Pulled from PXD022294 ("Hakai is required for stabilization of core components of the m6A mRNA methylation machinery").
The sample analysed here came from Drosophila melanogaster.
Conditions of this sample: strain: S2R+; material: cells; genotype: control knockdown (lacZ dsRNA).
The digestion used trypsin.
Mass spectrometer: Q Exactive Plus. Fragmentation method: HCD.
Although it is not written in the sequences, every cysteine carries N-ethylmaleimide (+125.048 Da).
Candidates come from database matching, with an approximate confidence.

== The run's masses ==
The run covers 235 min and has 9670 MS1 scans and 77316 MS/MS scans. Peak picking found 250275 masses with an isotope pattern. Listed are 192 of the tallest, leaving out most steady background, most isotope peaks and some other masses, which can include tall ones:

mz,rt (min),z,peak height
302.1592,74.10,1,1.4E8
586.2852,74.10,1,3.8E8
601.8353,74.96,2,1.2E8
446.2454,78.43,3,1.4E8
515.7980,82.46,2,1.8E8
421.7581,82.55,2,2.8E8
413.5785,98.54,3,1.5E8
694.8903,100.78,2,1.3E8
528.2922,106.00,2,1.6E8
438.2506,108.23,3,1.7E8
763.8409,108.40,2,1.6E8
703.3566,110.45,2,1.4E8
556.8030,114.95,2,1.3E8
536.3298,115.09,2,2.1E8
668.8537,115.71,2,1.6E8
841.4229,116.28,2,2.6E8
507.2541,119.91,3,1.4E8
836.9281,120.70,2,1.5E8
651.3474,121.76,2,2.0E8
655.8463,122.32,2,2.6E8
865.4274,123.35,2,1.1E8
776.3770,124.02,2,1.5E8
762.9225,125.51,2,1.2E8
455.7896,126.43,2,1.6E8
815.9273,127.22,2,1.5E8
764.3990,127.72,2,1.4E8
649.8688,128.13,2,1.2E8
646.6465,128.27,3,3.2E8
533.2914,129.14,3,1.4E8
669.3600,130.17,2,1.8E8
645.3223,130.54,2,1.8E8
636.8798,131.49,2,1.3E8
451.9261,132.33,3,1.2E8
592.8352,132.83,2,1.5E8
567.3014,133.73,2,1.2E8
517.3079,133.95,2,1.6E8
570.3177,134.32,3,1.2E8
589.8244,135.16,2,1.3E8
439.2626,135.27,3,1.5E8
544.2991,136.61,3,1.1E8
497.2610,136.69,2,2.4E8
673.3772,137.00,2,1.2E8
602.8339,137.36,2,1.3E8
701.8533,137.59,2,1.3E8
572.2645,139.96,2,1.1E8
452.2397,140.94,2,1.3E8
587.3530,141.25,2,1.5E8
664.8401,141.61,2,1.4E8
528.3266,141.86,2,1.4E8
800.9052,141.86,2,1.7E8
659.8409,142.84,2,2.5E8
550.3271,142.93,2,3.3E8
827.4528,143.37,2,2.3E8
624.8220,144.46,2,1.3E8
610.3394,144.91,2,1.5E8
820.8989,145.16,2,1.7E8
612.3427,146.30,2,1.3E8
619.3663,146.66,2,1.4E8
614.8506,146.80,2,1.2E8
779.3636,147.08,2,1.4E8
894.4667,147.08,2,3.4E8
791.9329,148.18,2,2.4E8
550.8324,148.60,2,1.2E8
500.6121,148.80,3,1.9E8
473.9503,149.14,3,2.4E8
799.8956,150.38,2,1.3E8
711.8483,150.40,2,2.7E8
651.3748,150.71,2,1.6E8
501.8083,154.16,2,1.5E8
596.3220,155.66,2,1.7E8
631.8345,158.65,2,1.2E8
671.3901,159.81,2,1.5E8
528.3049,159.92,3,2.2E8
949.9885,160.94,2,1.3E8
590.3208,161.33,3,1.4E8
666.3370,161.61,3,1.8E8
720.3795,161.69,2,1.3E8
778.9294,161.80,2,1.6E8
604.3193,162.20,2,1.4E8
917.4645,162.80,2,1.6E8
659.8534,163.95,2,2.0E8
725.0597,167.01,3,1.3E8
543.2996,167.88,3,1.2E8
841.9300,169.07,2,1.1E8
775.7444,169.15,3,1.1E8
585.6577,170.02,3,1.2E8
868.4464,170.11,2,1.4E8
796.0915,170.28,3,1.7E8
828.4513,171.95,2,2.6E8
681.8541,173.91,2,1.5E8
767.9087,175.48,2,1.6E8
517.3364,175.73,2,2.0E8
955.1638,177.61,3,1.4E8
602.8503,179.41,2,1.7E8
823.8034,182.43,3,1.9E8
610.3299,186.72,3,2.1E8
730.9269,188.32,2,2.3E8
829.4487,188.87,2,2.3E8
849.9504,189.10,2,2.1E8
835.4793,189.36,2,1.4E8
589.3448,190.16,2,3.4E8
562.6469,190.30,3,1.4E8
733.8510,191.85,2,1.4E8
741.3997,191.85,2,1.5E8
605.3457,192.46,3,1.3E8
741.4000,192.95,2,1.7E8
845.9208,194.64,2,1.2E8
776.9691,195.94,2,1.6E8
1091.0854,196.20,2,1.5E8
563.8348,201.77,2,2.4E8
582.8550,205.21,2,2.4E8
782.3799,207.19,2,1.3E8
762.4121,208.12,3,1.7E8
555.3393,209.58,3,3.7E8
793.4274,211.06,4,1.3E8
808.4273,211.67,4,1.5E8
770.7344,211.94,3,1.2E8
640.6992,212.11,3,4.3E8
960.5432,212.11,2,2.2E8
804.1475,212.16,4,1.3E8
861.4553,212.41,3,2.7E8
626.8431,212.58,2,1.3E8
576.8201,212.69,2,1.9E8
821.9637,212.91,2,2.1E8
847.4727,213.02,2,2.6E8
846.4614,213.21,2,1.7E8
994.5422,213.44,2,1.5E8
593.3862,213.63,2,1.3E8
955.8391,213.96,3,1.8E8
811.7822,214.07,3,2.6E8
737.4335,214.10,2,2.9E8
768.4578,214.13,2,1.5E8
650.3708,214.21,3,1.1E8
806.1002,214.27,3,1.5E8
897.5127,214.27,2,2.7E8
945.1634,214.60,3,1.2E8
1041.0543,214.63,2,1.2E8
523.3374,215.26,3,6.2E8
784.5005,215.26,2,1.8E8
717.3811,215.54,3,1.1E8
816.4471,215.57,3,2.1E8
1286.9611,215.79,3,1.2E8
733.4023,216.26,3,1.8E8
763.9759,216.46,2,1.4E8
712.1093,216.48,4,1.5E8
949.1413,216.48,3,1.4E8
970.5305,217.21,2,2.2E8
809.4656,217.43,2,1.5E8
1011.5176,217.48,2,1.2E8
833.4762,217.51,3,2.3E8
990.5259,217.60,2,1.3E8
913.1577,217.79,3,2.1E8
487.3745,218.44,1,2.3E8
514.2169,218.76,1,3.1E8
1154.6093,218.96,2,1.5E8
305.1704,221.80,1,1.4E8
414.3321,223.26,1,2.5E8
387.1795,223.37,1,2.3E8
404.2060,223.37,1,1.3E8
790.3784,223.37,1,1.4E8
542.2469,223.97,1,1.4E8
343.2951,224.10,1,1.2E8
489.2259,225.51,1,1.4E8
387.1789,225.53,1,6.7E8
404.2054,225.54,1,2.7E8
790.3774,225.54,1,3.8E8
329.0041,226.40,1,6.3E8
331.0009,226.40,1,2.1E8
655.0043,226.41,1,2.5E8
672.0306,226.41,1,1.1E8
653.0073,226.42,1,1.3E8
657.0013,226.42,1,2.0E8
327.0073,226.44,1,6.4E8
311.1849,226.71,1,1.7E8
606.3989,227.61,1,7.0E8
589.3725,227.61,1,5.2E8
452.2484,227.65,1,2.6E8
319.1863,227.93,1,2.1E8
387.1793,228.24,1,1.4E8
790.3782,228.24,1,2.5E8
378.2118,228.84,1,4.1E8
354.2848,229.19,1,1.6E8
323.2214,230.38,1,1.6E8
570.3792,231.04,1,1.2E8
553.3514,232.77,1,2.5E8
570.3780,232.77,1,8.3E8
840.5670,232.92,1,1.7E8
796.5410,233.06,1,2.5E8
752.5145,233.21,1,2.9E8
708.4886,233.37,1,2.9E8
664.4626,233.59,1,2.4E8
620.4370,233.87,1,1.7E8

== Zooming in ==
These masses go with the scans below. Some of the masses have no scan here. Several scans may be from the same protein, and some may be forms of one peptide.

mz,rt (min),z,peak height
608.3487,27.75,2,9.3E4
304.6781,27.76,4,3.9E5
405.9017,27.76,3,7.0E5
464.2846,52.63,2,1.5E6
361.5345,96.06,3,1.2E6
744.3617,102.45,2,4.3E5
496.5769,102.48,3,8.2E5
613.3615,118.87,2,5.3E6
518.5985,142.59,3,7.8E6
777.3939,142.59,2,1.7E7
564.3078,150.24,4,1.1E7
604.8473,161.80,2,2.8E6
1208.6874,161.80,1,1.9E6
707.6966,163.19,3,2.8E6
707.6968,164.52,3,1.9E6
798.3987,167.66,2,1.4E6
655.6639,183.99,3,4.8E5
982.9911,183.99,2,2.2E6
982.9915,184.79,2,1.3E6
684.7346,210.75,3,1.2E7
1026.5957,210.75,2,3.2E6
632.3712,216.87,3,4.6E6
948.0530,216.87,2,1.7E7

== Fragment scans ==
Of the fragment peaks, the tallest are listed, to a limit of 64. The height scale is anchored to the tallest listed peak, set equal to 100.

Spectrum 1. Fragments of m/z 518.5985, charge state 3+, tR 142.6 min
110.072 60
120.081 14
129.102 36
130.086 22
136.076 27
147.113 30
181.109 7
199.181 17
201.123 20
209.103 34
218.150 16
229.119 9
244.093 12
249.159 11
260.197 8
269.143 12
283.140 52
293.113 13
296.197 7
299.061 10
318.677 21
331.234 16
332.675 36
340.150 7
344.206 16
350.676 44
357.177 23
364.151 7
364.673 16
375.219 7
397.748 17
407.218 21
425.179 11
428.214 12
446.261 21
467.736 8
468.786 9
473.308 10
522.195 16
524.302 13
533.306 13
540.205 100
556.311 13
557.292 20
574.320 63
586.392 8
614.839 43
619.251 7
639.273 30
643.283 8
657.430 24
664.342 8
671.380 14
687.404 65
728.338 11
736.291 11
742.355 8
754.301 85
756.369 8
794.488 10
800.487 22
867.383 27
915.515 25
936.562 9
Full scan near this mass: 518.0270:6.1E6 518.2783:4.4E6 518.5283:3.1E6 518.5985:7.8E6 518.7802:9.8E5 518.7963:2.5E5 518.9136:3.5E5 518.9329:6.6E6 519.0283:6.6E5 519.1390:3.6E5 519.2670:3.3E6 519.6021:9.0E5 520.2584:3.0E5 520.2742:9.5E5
Possible peptides: {"HATDDVDLIQDLAK": "99%"}
Source protein: MIP04818p (CG14786-RA, C3KGM3)
Fragment ions:
110.072 → imm(H)
129.102 → y1-H2O+
130.086 → y1-NH3+
147.113 → y1+
181.109 → a2+
201.123 → y2-NH3+
209.103 → b2+
218.150 → y2+
229.119 → int. DL
244.093 → int. QD
331.234 → y3+
344.206 → y6++
357.177 → int. IQD
425.179 → b4+
428.214 → int. QDLA
446.261 → y4+
522.195 → b5-H2O+
540.205 → b5+
556.311 → y5-H2O+
557.292 → y5-NH3+
574.320 → y5+
639.273 → b6+
664.342 → y12-H2O++
687.404 → y6+
736.291 → b7-H2O+
754.301 → b7+
800.487 → y7+
867.383 → b8+
915.515 → y8+
Likely interfering peptide: HKSEM(ox)VIYEAAHAIVNLK, charge 4, m/z 518.03; its peaks: y2+ 260.197, y4+ 473.308, y5+ 586.392, y6+ 657.430, b6+ 728.338, y7+ 794.488, y9+ 936.562

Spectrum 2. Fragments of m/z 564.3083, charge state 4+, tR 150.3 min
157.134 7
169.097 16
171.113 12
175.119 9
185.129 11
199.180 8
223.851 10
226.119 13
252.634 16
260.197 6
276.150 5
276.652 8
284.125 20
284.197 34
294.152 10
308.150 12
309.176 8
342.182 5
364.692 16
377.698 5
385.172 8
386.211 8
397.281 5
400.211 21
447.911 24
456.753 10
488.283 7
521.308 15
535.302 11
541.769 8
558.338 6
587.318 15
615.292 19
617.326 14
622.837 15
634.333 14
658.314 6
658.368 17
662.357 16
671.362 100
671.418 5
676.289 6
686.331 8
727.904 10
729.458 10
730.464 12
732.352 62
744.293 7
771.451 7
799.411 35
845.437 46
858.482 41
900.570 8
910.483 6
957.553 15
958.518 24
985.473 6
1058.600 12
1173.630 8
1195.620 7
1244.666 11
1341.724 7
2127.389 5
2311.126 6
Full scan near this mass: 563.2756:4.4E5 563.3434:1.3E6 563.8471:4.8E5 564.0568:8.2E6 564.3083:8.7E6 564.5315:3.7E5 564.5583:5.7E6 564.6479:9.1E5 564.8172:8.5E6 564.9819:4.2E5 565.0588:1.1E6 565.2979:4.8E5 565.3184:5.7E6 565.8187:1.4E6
Possible peptides: {"M(ox)KNPQLALPADTVSLHGGFIK selected as M+1": "98%"}
Source protein: MIP04818p (CG14786-RA, C3KGM3)
Fragment ions:
157.134 → int. LA-CO
169.097 → int. PA
185.129 → int. LA
226.119 → int. PQ
260.197 → y2+
284.125 → int. PAD
308.150 → b5++
364.692 → b6++
385.172 → int. PADT
400.211 → b7++
447.911 → y13+++
456.753 → b8++
521.308 → y5+
587.318 → y11++
615.292 → b5+
622.837 → y12++
658.368 → y6+
662.357 → y13-H2O++
671.362 → y13++
727.904 → y14++
771.451 → y7+
799.411 → b7+
858.482 → y8+
957.553 → y9+
1058.600 → y10+
1173.630 → y11+
1195.620 → b11+
1244.666 → y12+
1341.724 → y13+

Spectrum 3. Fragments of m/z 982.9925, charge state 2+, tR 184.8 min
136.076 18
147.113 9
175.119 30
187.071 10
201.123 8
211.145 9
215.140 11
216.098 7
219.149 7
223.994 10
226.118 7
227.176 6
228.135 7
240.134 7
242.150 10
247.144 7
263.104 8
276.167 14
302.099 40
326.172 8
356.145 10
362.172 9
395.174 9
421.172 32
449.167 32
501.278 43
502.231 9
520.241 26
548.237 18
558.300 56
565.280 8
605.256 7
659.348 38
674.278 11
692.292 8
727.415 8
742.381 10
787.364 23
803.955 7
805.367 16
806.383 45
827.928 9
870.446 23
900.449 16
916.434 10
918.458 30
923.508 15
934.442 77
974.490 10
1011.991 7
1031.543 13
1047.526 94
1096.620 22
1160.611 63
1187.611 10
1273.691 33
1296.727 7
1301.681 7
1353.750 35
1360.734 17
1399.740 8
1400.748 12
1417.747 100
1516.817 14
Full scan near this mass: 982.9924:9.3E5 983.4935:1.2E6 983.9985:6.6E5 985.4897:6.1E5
Possible peptides: {"GEDFVGSLLLQM(ox)TGPQTR": "99%"}
Source protein: MIP04818p (CG14786-RA, C3KGM3)
Fragment ions:
175.119 → y1+
187.071 → b2+
201.123 → int. SL
219.149 → int. FV-CO
226.118 → int. PQ
227.176 → int. LL
242.150 → int. LQ
247.144 → int. FV
263.104 → int. DF
276.167 → y2+
302.099 → b3+
362.172 → int. DFV
421.172 → a4+
449.167 → b4+
501.278 → y4+
520.241 → a5+
548.237 → b5+
558.300 → y5+
605.256 → b6+
659.348 → y6+
674.278 → b7-H2O+
692.292 → b7+
742.381 → y7-CH4SO+
787.364 → b8-H2O+
805.367 → b8+
806.383 → y7+
870.446 → y8-CH4SO+
900.449 → b9-H2O+
916.434 → y8-H2O+
918.458 → b9+
934.442 → y8+
1031.543 → b10+
1047.526 → y9+
1160.611 → y10+
1273.691 → y11+
1296.727 → y12-CH4SO+
1353.750 → y13-CH4SO+
1360.734 → y12+
1399.740 → y13-H2O+
1400.748 → y13-H2O+ iso1
1417.747 → y13+
1516.817 → y14+

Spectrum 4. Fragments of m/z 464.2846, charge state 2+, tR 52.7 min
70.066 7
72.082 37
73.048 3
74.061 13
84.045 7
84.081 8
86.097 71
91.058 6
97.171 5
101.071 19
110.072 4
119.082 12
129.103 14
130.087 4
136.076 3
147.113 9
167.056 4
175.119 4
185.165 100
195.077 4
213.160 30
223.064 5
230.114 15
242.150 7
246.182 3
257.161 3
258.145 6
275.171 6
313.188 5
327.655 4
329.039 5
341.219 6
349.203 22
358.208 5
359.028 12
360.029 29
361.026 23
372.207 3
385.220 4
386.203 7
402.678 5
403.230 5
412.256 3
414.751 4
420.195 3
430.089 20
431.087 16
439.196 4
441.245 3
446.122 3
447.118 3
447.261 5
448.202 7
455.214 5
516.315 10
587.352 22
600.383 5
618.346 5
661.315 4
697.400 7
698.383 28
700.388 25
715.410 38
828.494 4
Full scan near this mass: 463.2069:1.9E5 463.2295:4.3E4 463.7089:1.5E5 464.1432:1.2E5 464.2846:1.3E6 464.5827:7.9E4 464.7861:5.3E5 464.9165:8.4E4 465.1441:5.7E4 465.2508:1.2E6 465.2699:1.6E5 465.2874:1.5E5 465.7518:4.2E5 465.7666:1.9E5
Possible peptides: {"VIQALQQK": "99%"}
Source protein: MIP04818p (CG14786-RA, C3KGM3)
Fragment ions:
72.082 → imm(V)
84.045 → imm(Q-NH3)
84.081 → imm(K-NH3)
86.097 → imm(L/I)
101.071 → imm(Q)
129.103 → y1-H2O+
130.087 → y1-NH3+
147.113 → y1+
185.165 → a2+
213.160 → b2+
242.150 → int. IQ
257.161 → y2-H2O+
258.145 → y2-NH3+
275.171 → y2+
313.188 → int. IQA
341.219 → b3+
358.208 → y6++
385.220 → y3-H2O+
386.203 → y3-NH3+
403.230 → y3+
412.256 → b4+
414.751 → y7++
441.245 → int. QALQ
516.315 → y4+
587.352 → y5+
698.383 → y6-NH3+
715.410 → y6+
828.494 → y7+

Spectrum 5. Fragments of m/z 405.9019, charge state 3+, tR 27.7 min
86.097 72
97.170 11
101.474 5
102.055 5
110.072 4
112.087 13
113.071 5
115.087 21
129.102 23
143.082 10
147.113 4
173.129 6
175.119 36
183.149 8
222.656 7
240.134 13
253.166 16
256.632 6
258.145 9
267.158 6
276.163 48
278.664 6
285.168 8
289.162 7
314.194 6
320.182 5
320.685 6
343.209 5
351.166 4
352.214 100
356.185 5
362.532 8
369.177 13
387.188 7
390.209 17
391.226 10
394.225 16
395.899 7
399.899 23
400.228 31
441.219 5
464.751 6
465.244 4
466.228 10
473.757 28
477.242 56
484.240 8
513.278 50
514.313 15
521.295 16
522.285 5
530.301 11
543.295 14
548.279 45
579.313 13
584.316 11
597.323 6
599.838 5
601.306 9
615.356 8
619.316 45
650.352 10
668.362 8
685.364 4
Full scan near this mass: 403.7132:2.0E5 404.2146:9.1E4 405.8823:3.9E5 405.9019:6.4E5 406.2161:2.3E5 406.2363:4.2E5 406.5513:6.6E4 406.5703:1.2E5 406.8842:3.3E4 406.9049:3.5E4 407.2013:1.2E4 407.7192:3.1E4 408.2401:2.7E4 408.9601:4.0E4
Possible peptides: {"LRQDATSLRR": "99%"}
Source protein: MIP04818p (CG14786-RA, C3KGM3)
Fragment ions:
86.097 → imm(L/I)
112.087 → imm(R-NH3)
175.119 → y1+
222.656 → y3++
253.166 → b2-NH3+
285.168 → int. RQ
314.194 → y2-NH3+
343.209 → y6-H2O++
352.214 → y6++
399.899 → p-H2O+++
400.228 → p-NH3+++
464.751 → y8-H2O++
465.244 → y8-NH3++
473.757 → y8++
513.278 → b4+
514.313 → y4-NH3+
521.295 → b9++
543.295 → y9-NH3++
584.316 → b5+
615.356 → y5-NH3+
685.364 → b6+

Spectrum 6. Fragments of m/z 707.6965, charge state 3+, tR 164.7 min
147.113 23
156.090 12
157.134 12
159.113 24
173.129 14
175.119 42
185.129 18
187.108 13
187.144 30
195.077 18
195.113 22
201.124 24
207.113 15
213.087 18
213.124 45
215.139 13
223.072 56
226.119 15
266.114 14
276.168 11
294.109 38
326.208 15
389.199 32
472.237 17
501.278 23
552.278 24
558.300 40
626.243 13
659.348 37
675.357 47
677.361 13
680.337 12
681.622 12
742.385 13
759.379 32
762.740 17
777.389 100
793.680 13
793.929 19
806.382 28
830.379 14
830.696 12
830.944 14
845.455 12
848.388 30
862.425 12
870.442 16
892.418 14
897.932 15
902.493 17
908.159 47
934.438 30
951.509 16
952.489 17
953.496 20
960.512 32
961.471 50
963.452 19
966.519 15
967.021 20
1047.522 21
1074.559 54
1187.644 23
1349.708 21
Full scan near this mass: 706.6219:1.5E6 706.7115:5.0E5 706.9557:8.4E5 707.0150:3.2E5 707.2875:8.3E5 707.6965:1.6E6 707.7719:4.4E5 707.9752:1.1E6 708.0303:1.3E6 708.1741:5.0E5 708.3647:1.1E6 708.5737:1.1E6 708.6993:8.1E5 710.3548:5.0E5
Against scan 3, the neutral mass is about 156.10 Da heavier. The peaks in common include scan 3's y1+, y2+, y4+, y5+, y6+, y7+, y8+ and y9+. Shifted by that mass: scan 3's b7+ to 848.388 (b8+ here), b8+ to 961.471 (b9+ here), b9+ to 1074.559 (b10+ here), b10+ to 1187.644 (b11+ here).
Possible peptides: {"RGEDFVGSLLLQM(ox)TGPQTR": "99%"}
Source protein: MIP04818p (CG14786-RA, C3KGM3)
Fragment ions:
175.119 → y1+
276.168 → y2+
472.237 → b9-H2O++
501.278 → y4+
558.300 → y5+
659.348 → y6+
742.385 → y7-CH4SO+
806.382 → y7+
830.379 → b8-H2O+
848.388 → b8+
870.442 → y8-CH4SO+
934.438 → y8+
961.471 → b9+
1047.522 → y9+
1074.559 → b10+
1187.644 → b11+

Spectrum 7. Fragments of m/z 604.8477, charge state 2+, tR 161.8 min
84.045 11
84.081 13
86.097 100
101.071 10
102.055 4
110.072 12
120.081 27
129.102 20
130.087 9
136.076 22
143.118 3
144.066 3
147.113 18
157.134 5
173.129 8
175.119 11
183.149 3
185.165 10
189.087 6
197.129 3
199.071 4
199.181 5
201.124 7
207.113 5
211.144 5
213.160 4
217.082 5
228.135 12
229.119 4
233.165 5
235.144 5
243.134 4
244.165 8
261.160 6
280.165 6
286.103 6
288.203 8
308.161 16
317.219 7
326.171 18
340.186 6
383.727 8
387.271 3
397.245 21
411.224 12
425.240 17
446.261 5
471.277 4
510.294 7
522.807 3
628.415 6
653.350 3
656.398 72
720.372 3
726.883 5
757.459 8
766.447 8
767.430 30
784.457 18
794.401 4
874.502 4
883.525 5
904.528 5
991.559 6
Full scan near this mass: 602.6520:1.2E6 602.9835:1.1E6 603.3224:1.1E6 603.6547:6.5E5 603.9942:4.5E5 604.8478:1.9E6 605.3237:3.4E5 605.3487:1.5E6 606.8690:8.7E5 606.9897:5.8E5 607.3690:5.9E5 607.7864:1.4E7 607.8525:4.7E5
Possible peptides: {"(pyro)-QTLVQPLEAVK": "99%"}
Source protein: MIP04818p (CG14786-RA, C3KGM3)
Fragment ions:
84.045 → a1+
84.081 → imm(K-NH3)
86.097 → imm(L/I)
101.071 → imm(Q)
102.055 → imm(E)
129.102 → y1-H2O+
130.087 → y1-NH3+
147.113 → y1+
183.149 → int. PL-CO
185.165 → int. LV-CO
211.144 → int. PL
213.160 → int. LV
228.135 → int. VQ
243.134 → int. LE
308.161 → b3-H2O+
317.219 → y3+
326.171 → b3+
340.186 → int. PLE
383.727 → y7-H2O++
397.245 → a4+
411.224 → int. PLEA
425.240 → b4+
446.261 → y4+
510.294 → int. PLEAV
656.398 → y6+
766.447 → y7-H2O+
767.430 → y7-NH3+
784.457 → y7+
883.525 → y8+
Likely interfering peptide: DTSFEQLVLR, charge 2, m/z 604.32; its peaks: y1+ 175.119, b2+ 217.082, y2+ 288.203, y3+ 387.271, y5+ 628.415, y6+ 757.459, y7+ 904.528, y8+ 991.559

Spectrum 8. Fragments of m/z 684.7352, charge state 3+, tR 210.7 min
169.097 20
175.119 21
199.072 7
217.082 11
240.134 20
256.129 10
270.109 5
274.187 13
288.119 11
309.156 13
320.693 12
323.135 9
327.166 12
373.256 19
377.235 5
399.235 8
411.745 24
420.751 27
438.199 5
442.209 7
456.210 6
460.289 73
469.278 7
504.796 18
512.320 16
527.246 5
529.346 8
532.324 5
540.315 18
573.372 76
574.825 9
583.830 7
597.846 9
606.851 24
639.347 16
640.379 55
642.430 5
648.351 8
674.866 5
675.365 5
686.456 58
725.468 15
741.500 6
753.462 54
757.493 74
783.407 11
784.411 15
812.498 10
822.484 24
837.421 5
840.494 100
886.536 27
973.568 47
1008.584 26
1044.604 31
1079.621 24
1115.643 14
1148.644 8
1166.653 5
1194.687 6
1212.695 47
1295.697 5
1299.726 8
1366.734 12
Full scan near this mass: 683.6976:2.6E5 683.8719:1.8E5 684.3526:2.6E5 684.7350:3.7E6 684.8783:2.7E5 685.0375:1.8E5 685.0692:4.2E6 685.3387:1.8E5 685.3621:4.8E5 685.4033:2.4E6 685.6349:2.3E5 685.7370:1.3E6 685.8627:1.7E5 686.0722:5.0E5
Possible peptides: {"RLELQISPAASEALLSVVR": "99%"}
Source protein: MIP04818p (CG14786-RA, C3KGM3)
Fragment ions:
169.097 → int. PA
175.119 → y1+
199.072 → int. SE-H2O
217.082 → int. SE
240.134 → int. PAA
256.129 → int. SPA
270.109 → int. ASE-H2O
274.187 → y2+
288.119 → int. ASE
320.693 → b5++
327.166 → int. SPAA
373.256 → y3+
377.235 → b6++
399.235 → b3+
411.745 → b7-H2O++
420.751 → b7++
456.210 → int. PAASE
460.289 → y4+
469.278 → b8++
504.796 → b9++
512.320 → b4+
527.246 → int. PAASEA
540.315 → b10++
573.372 → y5+
574.825 → b11-H2O++
583.830 → b11++
597.846 → y12-H2O++
606.851 → y12++
639.347 → b12-H2O++
640.379 → b5+
648.351 → b12++
674.866 → b13-H2O++
675.365 → b13-H2O++ iso1
686.456 → y6+
725.468 → a6+
753.462 → b6+
757.493 → y7+
812.498 → a7+
822.484 → b7-H2O+
840.494 → b7+
886.536 → y8+
973.568 → y9+
1008.584 → b9+
1044.604 → y10+
1079.621 → b10+
1115.643 → y11+
1148.644 → b11-H2O+
1166.653 → b11+
1194.687 → y12-H2O+
1212.695 → y12+
1295.697 → b12+
1299.726 → y13+
1366.734 → b13+

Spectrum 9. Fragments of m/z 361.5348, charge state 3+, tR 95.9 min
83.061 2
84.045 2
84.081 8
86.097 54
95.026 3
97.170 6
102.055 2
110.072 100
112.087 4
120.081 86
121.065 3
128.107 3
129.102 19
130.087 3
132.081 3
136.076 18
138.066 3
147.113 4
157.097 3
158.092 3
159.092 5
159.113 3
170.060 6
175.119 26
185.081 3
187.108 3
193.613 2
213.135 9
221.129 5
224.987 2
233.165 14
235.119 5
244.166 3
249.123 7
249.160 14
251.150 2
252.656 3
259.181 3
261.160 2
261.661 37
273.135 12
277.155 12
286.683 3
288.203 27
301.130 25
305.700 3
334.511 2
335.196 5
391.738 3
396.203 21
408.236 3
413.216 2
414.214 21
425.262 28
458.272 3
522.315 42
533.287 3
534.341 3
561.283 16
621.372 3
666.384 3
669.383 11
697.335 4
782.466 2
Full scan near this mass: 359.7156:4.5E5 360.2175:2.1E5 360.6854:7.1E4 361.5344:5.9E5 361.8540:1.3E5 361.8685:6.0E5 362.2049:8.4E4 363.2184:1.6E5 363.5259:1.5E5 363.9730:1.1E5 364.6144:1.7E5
Possible peptides: {"HYLFPHLR": "99%"}
Source protein: MIP04818p (CG14786-RA, C3KGM3)
Fragment ions:
86.097 → imm(L/I)
110.072 → imm(H)
112.087 → imm(R-NH3)
120.081 → imm(F)
136.076 → imm(Y)
158.092 → y1-NH3+
175.119 → y1+
213.135 → y3++
233.165 → int. LF-CO
235.119 → int. PH
249.160 → int. YL-CO
251.150 → int. HL
261.160 → int. LF
261.661 → y4++
273.135 → a2+
277.155 → int. YL
288.203 → y2+
301.130 → b2+
335.196 → y5++
391.738 → y6++
396.203 → b3-H2O+
408.236 → y3-NH3+
414.214 → b3+
425.262 → y3+
522.315 → y4+
533.287 → a4+
561.283 → b4+
669.383 → y5+
782.466 → y6+

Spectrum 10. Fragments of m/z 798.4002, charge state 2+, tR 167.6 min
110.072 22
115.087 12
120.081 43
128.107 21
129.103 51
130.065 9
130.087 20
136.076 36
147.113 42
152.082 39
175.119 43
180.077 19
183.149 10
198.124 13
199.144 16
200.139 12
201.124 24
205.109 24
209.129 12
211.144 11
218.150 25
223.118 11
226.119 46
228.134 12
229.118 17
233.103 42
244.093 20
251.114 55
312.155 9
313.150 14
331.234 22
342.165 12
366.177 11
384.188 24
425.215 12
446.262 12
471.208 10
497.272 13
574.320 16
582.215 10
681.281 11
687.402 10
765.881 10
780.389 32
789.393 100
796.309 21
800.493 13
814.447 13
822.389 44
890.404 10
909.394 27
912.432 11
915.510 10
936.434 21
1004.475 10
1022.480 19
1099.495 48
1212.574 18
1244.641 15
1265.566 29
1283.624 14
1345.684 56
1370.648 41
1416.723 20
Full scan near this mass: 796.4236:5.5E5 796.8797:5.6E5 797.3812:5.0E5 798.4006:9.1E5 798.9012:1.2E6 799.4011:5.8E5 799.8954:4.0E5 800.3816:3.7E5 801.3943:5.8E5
Compared with scan 1, this peptide measures about 42.01 Da heavier. The peaks in common include that scan's y1+, y2+, y3+, y4+, y5+, y6+, y7+ and y8+. Moved by the same mass: scan 1's b2+ to 251.114, b5+ to 582.215, b6+ to 681.281, b7+ to 796.309, b8+ to 909.394.
Possible peptides: {"(ac)-HATDDVDLIQDLAK": "85%"}
Source protein: MIP04818p (CG14786-RA, C3KGM3)
Fragment ions:
110.072 → imm(H)
129.103 → y1-H2O+
130.087 → y1-NH3+
147.113 → y1+
152.082 → a1+
180.077 → b1+
200.139 → y2-H2O+
201.124 → y2-NH3+
218.150 → y2+
223.118 → a2+
229.118 → int. DL
233.103 → b2-H2O+
244.093 → int. QD
251.114 → b2+
331.234 → y3+
446.262 → y4+
574.320 → y5+
582.215 → b5+
681.281 → b6+
687.402 → y6+
789.393 → p-H2O++
796.309 → b7+
800.493 → y7+
909.394 → b8+
915.510 → y8+
1004.475 → b9-H2O+
1022.480 → b9+
1244.641 → y11+
1265.566 → b11+
1345.684 → y12+
1416.723 → y13+

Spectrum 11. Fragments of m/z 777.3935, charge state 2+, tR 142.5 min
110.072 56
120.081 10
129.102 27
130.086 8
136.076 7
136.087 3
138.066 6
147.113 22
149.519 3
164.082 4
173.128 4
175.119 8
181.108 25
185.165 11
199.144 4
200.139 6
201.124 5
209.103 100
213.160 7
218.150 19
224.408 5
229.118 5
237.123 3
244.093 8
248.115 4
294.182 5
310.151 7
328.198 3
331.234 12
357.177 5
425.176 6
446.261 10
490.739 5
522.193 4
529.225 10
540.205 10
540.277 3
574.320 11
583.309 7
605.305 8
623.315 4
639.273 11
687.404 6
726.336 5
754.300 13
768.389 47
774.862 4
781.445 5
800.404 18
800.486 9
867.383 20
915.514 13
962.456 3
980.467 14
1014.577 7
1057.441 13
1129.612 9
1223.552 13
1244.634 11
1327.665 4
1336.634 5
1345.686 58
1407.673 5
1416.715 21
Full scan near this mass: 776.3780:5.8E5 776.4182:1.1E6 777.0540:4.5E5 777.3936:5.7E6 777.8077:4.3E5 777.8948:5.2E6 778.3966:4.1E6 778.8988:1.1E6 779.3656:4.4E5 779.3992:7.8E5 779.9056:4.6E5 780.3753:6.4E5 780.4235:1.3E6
Same neutral mass as scan 1, at another charge and at about the same time. Recurring here: scan 1's y1+, y2+, y3+, y4+, y5+, y6+, y7+ and y8+.
Possible peptides: {"HATDDVDLIQDLAK": "99%"}
Source protein: MIP04818p (CG14786-RA, C3KGM3)
Fragment ions:
110.072 → imm(H)
129.102 → y1-H2O+
130.086 → y1-NH3+
147.113 → y1+
181.108 → a2+
200.139 → y2-H2O+
201.124 → y2-NH3+
209.103 → b2+
218.150 → y2+
229.118 → int. DL
244.093 → int. QD
310.151 → b3+
331.234 → y3+
357.177 → int. IQD
425.176 → b4+
446.261 → y4+
490.739 → b9++
522.193 → b5-H2O+
540.205 → b5+
574.320 → y5+
639.273 → b6+
687.404 → y6+
754.300 → b7+
768.389 → p-H2O++
800.486 → y7+
867.383 → b8+
915.514 → y8+
962.456 → b9-H2O+
980.467 → b9+
1014.577 → y9+
1129.612 → y10+
1223.552 → b11+
1244.634 → y11+
1327.665 → y12-H2O+
1336.634 → b12+
1345.686 → y12+
1407.673 → b13+
1416.715 → y13+

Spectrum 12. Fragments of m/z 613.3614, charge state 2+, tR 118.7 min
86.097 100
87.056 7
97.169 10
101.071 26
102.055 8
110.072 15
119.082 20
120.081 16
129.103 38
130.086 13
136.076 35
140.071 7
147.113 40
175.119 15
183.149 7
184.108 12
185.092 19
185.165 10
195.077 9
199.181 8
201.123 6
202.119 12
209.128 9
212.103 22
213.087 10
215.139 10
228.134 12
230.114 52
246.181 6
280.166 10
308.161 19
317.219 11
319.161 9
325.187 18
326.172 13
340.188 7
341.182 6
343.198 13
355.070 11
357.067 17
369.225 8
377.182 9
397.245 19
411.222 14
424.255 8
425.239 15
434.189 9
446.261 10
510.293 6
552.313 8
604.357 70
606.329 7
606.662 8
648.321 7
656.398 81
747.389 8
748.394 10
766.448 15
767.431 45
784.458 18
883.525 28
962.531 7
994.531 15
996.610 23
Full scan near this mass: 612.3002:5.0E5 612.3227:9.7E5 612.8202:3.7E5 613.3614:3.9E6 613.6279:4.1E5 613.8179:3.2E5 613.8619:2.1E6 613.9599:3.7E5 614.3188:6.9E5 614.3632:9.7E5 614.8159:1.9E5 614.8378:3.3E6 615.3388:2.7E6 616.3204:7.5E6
Compared with scan 7, the neutral mass is about 17.03 Da heavier. Recurring here: scan 7's y1+, y3+, y4+, y6+, y7+ and y8+. Shifted by that mass: that scan's b3+ to 343.198.
Possible peptides: {"QTLVQPLEAVK": "99%"}
Source protein: MIP04818p (CG14786-RA, C3KGM3)
Fragment ions:
86.097 → imm(L/I)
101.071 → a1+
102.055 → imm(E)
129.103 → y1-H2O+
130.086 → y1-NH3+
147.113 → y1+
202.119 → a2+
212.103 → b2-H2O+
213.087 → b2-NH3+
215.139 → int. TL
228.134 → int. VQ
230.114 → b2+
246.181 → y2+
317.219 → y3+
325.187 → b3-H2O+
326.172 → b3-NH3+
340.188 → int. PLE
343.198 → b3+
411.222 → int. PLEA
424.255 → b4-H2O+
425.239 → b4-NH3+
446.261 → y4+
510.293 → int. PLEAV
552.313 → b5-H2O+
604.357 → p-H2O++
656.398 → y6+
766.448 → y7-H2O+
767.431 → y7-NH3+
784.458 → y7+
883.525 → y8+
962.531 → b9-H2O+
996.610 → y9+

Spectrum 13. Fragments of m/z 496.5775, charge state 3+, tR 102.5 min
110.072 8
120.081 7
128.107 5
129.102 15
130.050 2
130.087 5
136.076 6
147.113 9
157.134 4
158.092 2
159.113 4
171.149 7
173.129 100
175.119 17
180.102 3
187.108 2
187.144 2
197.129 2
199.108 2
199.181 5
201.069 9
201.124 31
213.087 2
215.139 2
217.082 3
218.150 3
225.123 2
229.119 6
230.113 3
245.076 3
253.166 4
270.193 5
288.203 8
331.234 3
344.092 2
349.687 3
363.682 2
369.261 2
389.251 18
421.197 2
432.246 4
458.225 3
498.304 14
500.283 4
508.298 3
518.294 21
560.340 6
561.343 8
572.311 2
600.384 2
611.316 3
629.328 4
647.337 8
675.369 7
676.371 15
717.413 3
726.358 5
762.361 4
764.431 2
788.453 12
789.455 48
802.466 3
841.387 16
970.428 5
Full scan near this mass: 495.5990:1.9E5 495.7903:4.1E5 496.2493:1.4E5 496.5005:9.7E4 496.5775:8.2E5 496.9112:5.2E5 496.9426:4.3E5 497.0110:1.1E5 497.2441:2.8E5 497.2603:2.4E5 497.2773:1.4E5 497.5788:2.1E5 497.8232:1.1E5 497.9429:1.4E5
Possible peptides: {"LRVECDEETLR": "99%"}
Source protein: MIP04818p (CG14786-RA, C3KGM3)
Fragment ions:
158.092 → y1-NH3+
175.119 → y1+
253.166 → b2-NH3+
270.193 → b2+
288.203 → y2+
363.682 → b5++
369.261 → b3+
389.251 → y3+
421.197 → b6++
498.304 → b4+
500.283 → y4-H2O+
518.294 → y4+
629.328 → y5-H2O+
647.337 → y5+
726.358 → b5+
762.361 → y6+
841.387 → b6+
970.428 → b7+

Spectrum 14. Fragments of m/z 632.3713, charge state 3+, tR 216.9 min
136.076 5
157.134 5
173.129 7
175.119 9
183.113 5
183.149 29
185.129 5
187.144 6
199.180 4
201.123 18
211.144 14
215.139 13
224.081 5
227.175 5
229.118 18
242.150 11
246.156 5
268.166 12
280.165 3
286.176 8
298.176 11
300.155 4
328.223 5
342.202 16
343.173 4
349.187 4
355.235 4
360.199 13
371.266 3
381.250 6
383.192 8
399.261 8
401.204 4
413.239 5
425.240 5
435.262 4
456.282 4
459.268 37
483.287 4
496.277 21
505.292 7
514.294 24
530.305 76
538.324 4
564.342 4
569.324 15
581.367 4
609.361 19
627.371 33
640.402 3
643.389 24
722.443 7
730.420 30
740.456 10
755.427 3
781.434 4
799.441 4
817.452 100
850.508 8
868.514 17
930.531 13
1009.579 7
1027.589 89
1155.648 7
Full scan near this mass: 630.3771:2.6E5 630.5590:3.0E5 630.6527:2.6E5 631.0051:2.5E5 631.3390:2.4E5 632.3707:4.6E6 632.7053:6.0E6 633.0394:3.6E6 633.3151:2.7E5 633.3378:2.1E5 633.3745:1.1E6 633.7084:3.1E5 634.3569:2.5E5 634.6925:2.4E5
Possible peptides: {"LDLATLLQPLSSLAVNAR": "99%"}
Source protein: MIP04818p (CG14786-RA, C3KGM3)
Fragment ions:
157.134 → int. LA-CO
175.119 → y1+
183.149 → int. PL-CO
185.129 → int. LA
187.144 → int. TL-CO
199.180 → int. LL-CO
201.123 → a2+
211.144 → int. PL
215.139 → int. TL
227.175 → int. LL
229.118 → b2+
242.150 → int. LQ
246.156 → y2+
268.166 → int. LAT-H2O
280.165 → int. PLS-H2O
286.176 → int. LAT
298.176 → int. PLS
300.155 → int. DLA
328.223 → int. TLL
342.202 → b3+
343.173 → y3-NH3+
355.235 → int. LLQ
360.199 → y3+
399.261 → int. LATL
401.204 → int. DLAT
413.239 → b4+
456.282 → int. TLLQ
459.268 → y4+
496.277 → b5-H2O+
505.292 → y10-H2O++
530.305 → y5+
569.324 → y11-H2O++
609.361 → b6-H2O+
627.371 → b6+
643.389 → y6+
722.443 → b7-H2O+
730.420 → y7+
740.456 → b7+
799.441 → y8-H2O+
817.452 → y8+
850.508 → b8-H2O+
868.514 → b8+
930.531 → y9+
1009.579 → y10-H2O+
1027.589 → y10+
1155.648 → y11+

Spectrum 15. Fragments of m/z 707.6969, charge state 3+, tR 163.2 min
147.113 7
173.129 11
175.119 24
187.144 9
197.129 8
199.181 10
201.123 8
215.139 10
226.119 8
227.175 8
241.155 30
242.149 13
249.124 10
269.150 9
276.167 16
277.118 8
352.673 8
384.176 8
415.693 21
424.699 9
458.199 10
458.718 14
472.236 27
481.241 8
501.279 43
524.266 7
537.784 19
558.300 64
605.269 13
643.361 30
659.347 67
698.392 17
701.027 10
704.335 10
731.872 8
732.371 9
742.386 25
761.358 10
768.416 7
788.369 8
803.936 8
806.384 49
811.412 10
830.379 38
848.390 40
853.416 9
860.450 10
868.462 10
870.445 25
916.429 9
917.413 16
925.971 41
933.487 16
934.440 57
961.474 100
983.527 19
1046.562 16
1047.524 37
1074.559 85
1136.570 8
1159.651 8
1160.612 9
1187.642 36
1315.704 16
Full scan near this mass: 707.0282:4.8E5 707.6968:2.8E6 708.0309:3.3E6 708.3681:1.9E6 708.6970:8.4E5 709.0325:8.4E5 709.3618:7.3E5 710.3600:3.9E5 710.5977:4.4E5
The same precursor as scan 6. Recurring here: scan 6's y1+, y2+, y4+, y5+, y6+, y7+, y8+ and y9+.
Possible peptides: {"RGEDFVGSLLLQM(ox)TGPQTR": "99%"}
Source protein: MIP04818p (CG14786-RA, C3KGM3)
Fragment ions:
173.129 → int. SL-CO
175.119 → y1+
199.181 → int. LL-CO
201.123 → int. SL
226.119 → int. PQ
227.175 → int. LL
242.149 → int. LQ
276.167 → y2+
352.673 → b6++
415.693 → b8-H2O++
424.699 → b8++
458.199 → b4+
458.718 → y8-H2O++
472.236 → b9-H2O++
481.241 → b9++
501.279 → y4+
524.266 → y9++
537.784 → b10++
558.300 → y5+
605.269 → b5+
659.347 → y6+
704.335 → b6+
731.872 → b13++
732.371 → b13++ iso1
742.386 → y7-CH4SO+
761.358 → b7+
788.369 → y7-H2O+
806.384 → y7+
830.379 → b8-H2O+
848.390 → b8+
870.445 → y8-CH4SO+
916.429 → y8-H2O+
917.413 → y8-NH3+
934.440 → y8+
961.474 → b9+
983.527 → y9-CH4SO+
1046.562 → a10+
1047.524 → y9+
1074.559 → b10+
1159.651 → a11+
1160.612 → y10+
1187.642 → b11+
1315.704 → b12+

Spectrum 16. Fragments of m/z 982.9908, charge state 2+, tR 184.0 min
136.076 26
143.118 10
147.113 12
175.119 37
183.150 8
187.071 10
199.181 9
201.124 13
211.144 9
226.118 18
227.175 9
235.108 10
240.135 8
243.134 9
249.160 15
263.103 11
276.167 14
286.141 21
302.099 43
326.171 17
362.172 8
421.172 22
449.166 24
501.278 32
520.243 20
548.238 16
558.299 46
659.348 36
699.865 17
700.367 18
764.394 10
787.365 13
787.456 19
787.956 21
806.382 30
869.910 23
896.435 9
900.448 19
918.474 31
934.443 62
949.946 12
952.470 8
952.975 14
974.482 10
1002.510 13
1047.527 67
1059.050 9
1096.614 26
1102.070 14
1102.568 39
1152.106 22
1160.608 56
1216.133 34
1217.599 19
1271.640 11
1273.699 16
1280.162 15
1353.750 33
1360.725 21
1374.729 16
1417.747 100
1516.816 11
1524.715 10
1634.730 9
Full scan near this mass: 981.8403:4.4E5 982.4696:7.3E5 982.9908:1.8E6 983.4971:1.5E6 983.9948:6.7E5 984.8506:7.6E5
The same precursor as scan 3. The peaks in common include scan 3's y7+, y8+, y9+, y10+, y11+, y12+, y13+ and y14+.
Possible peptides: {"GEDFVGSLLLQM(ox)TGPQTR": "99%"}
Source protein: MIP04818p (CG14786-RA, C3KGM3)
Fragment ions:
175.119 → y1+
187.071 → b2+
199.181 → int. LL-CO
201.124 → int. SL
226.118 → int. PQ
227.175 → int. LL
235.108 → int. DF-CO
263.103 → int. DF
276.167 → y2+
302.099 → b3+
362.172 → int. DFV
421.172 → a4+
449.166 → b4+
501.278 → y4+
520.243 → a5+
548.238 → b5+
558.299 → y5+
659.348 → y6+
700.367 → y13-H2O++
787.365 → b8-H2O+
806.382 → y7+
900.448 → b9-H2O+
934.443 → y8+
974.482 → p-NH3++
1047.527 → y9+
1096.614 → y10-CH4SO+
1160.608 → y10+
1273.699 → y11+
1353.750 → y13-CH4SO+
1360.725 → y12+
1417.747 → y13+
1516.816 → y14+

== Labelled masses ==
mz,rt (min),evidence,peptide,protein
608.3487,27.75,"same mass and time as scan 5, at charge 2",LRQDATSLRR,MIP04818p (C3KGM3)
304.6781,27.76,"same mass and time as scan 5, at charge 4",LRQDATSLRR,MIP04818p (C3KGM3)
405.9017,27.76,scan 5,LRQDATSLRR,MIP04818p (C3KGM3)
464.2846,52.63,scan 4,VIQALQQK,MIP04818p (C3KGM3)
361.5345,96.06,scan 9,HYLFPHLR,MIP04818p (C3KGM3)
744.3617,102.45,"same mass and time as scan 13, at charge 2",LRVECDEETLR,MIP04818p (C3KGM3)
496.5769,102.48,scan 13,LRVECDEETLR,MIP04818p (C3KGM3)
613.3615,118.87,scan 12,QTLVQPLEAVK,MIP04818p (C3KGM3)
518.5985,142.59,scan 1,HATDDVDLIQDLAK,MIP04818p (C3KGM3)
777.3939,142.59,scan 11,HATDDVDLIQDLAK,MIP04818p (C3KGM3)
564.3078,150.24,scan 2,M(ox)KNPQLALPADTVSLHGGFIK selected as M+1,MIP04818p (C3KGM3)
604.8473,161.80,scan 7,(pyro)-QTLVQPLEAVK,MIP04818p (C3KGM3)
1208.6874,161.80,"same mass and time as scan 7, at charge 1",(pyro)-QTLVQPLEAVK,MIP04818p (C3KGM3)
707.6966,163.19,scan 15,RGEDFVGSLLLQM(ox)TGPQTR,MIP04818p (C3KGM3)
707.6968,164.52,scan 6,RGEDFVGSLLLQM(ox)TGPQTR,MIP04818p (C3KGM3)
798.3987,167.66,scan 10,(ac)-HATDDVDLIQDLAK,MIP04818p (C3KGM3)
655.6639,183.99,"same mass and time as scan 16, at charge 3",GEDFVGSLLLQM(ox)TGPQTR,MIP04818p (C3KGM3)
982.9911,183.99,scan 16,GEDFVGSLLLQM(ox)TGPQTR,MIP04818p (C3KGM3)
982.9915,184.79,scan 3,GEDFVGSLLLQM(ox)TGPQTR,MIP04818p (C3KGM3)
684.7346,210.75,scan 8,RLELQISPAASEALLSVVR,MIP04818p (C3KGM3)
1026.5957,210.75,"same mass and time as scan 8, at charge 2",RLELQISPAASEALLSVVR,MIP04818p (C3KGM3)
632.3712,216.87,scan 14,LDLATLLQPLSSLAVNAR,MIP04818p (C3KGM3)
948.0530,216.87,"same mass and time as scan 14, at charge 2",LDLATLLQPLSSLAVNAR,MIP04818p (C3KGM3)

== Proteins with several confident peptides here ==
- Scans 1, 2, 3, 4, 5, 6, 7, 8, 9, 10, 11, 12, 13, 14, 15 and 16: 11 peptides of MIP04818p (CG14786-RA, C3KGM3). These scans cover residues 494-523, 563-580, 591-598, 602-630, 637-669 and 674-694 of its 1092 residues.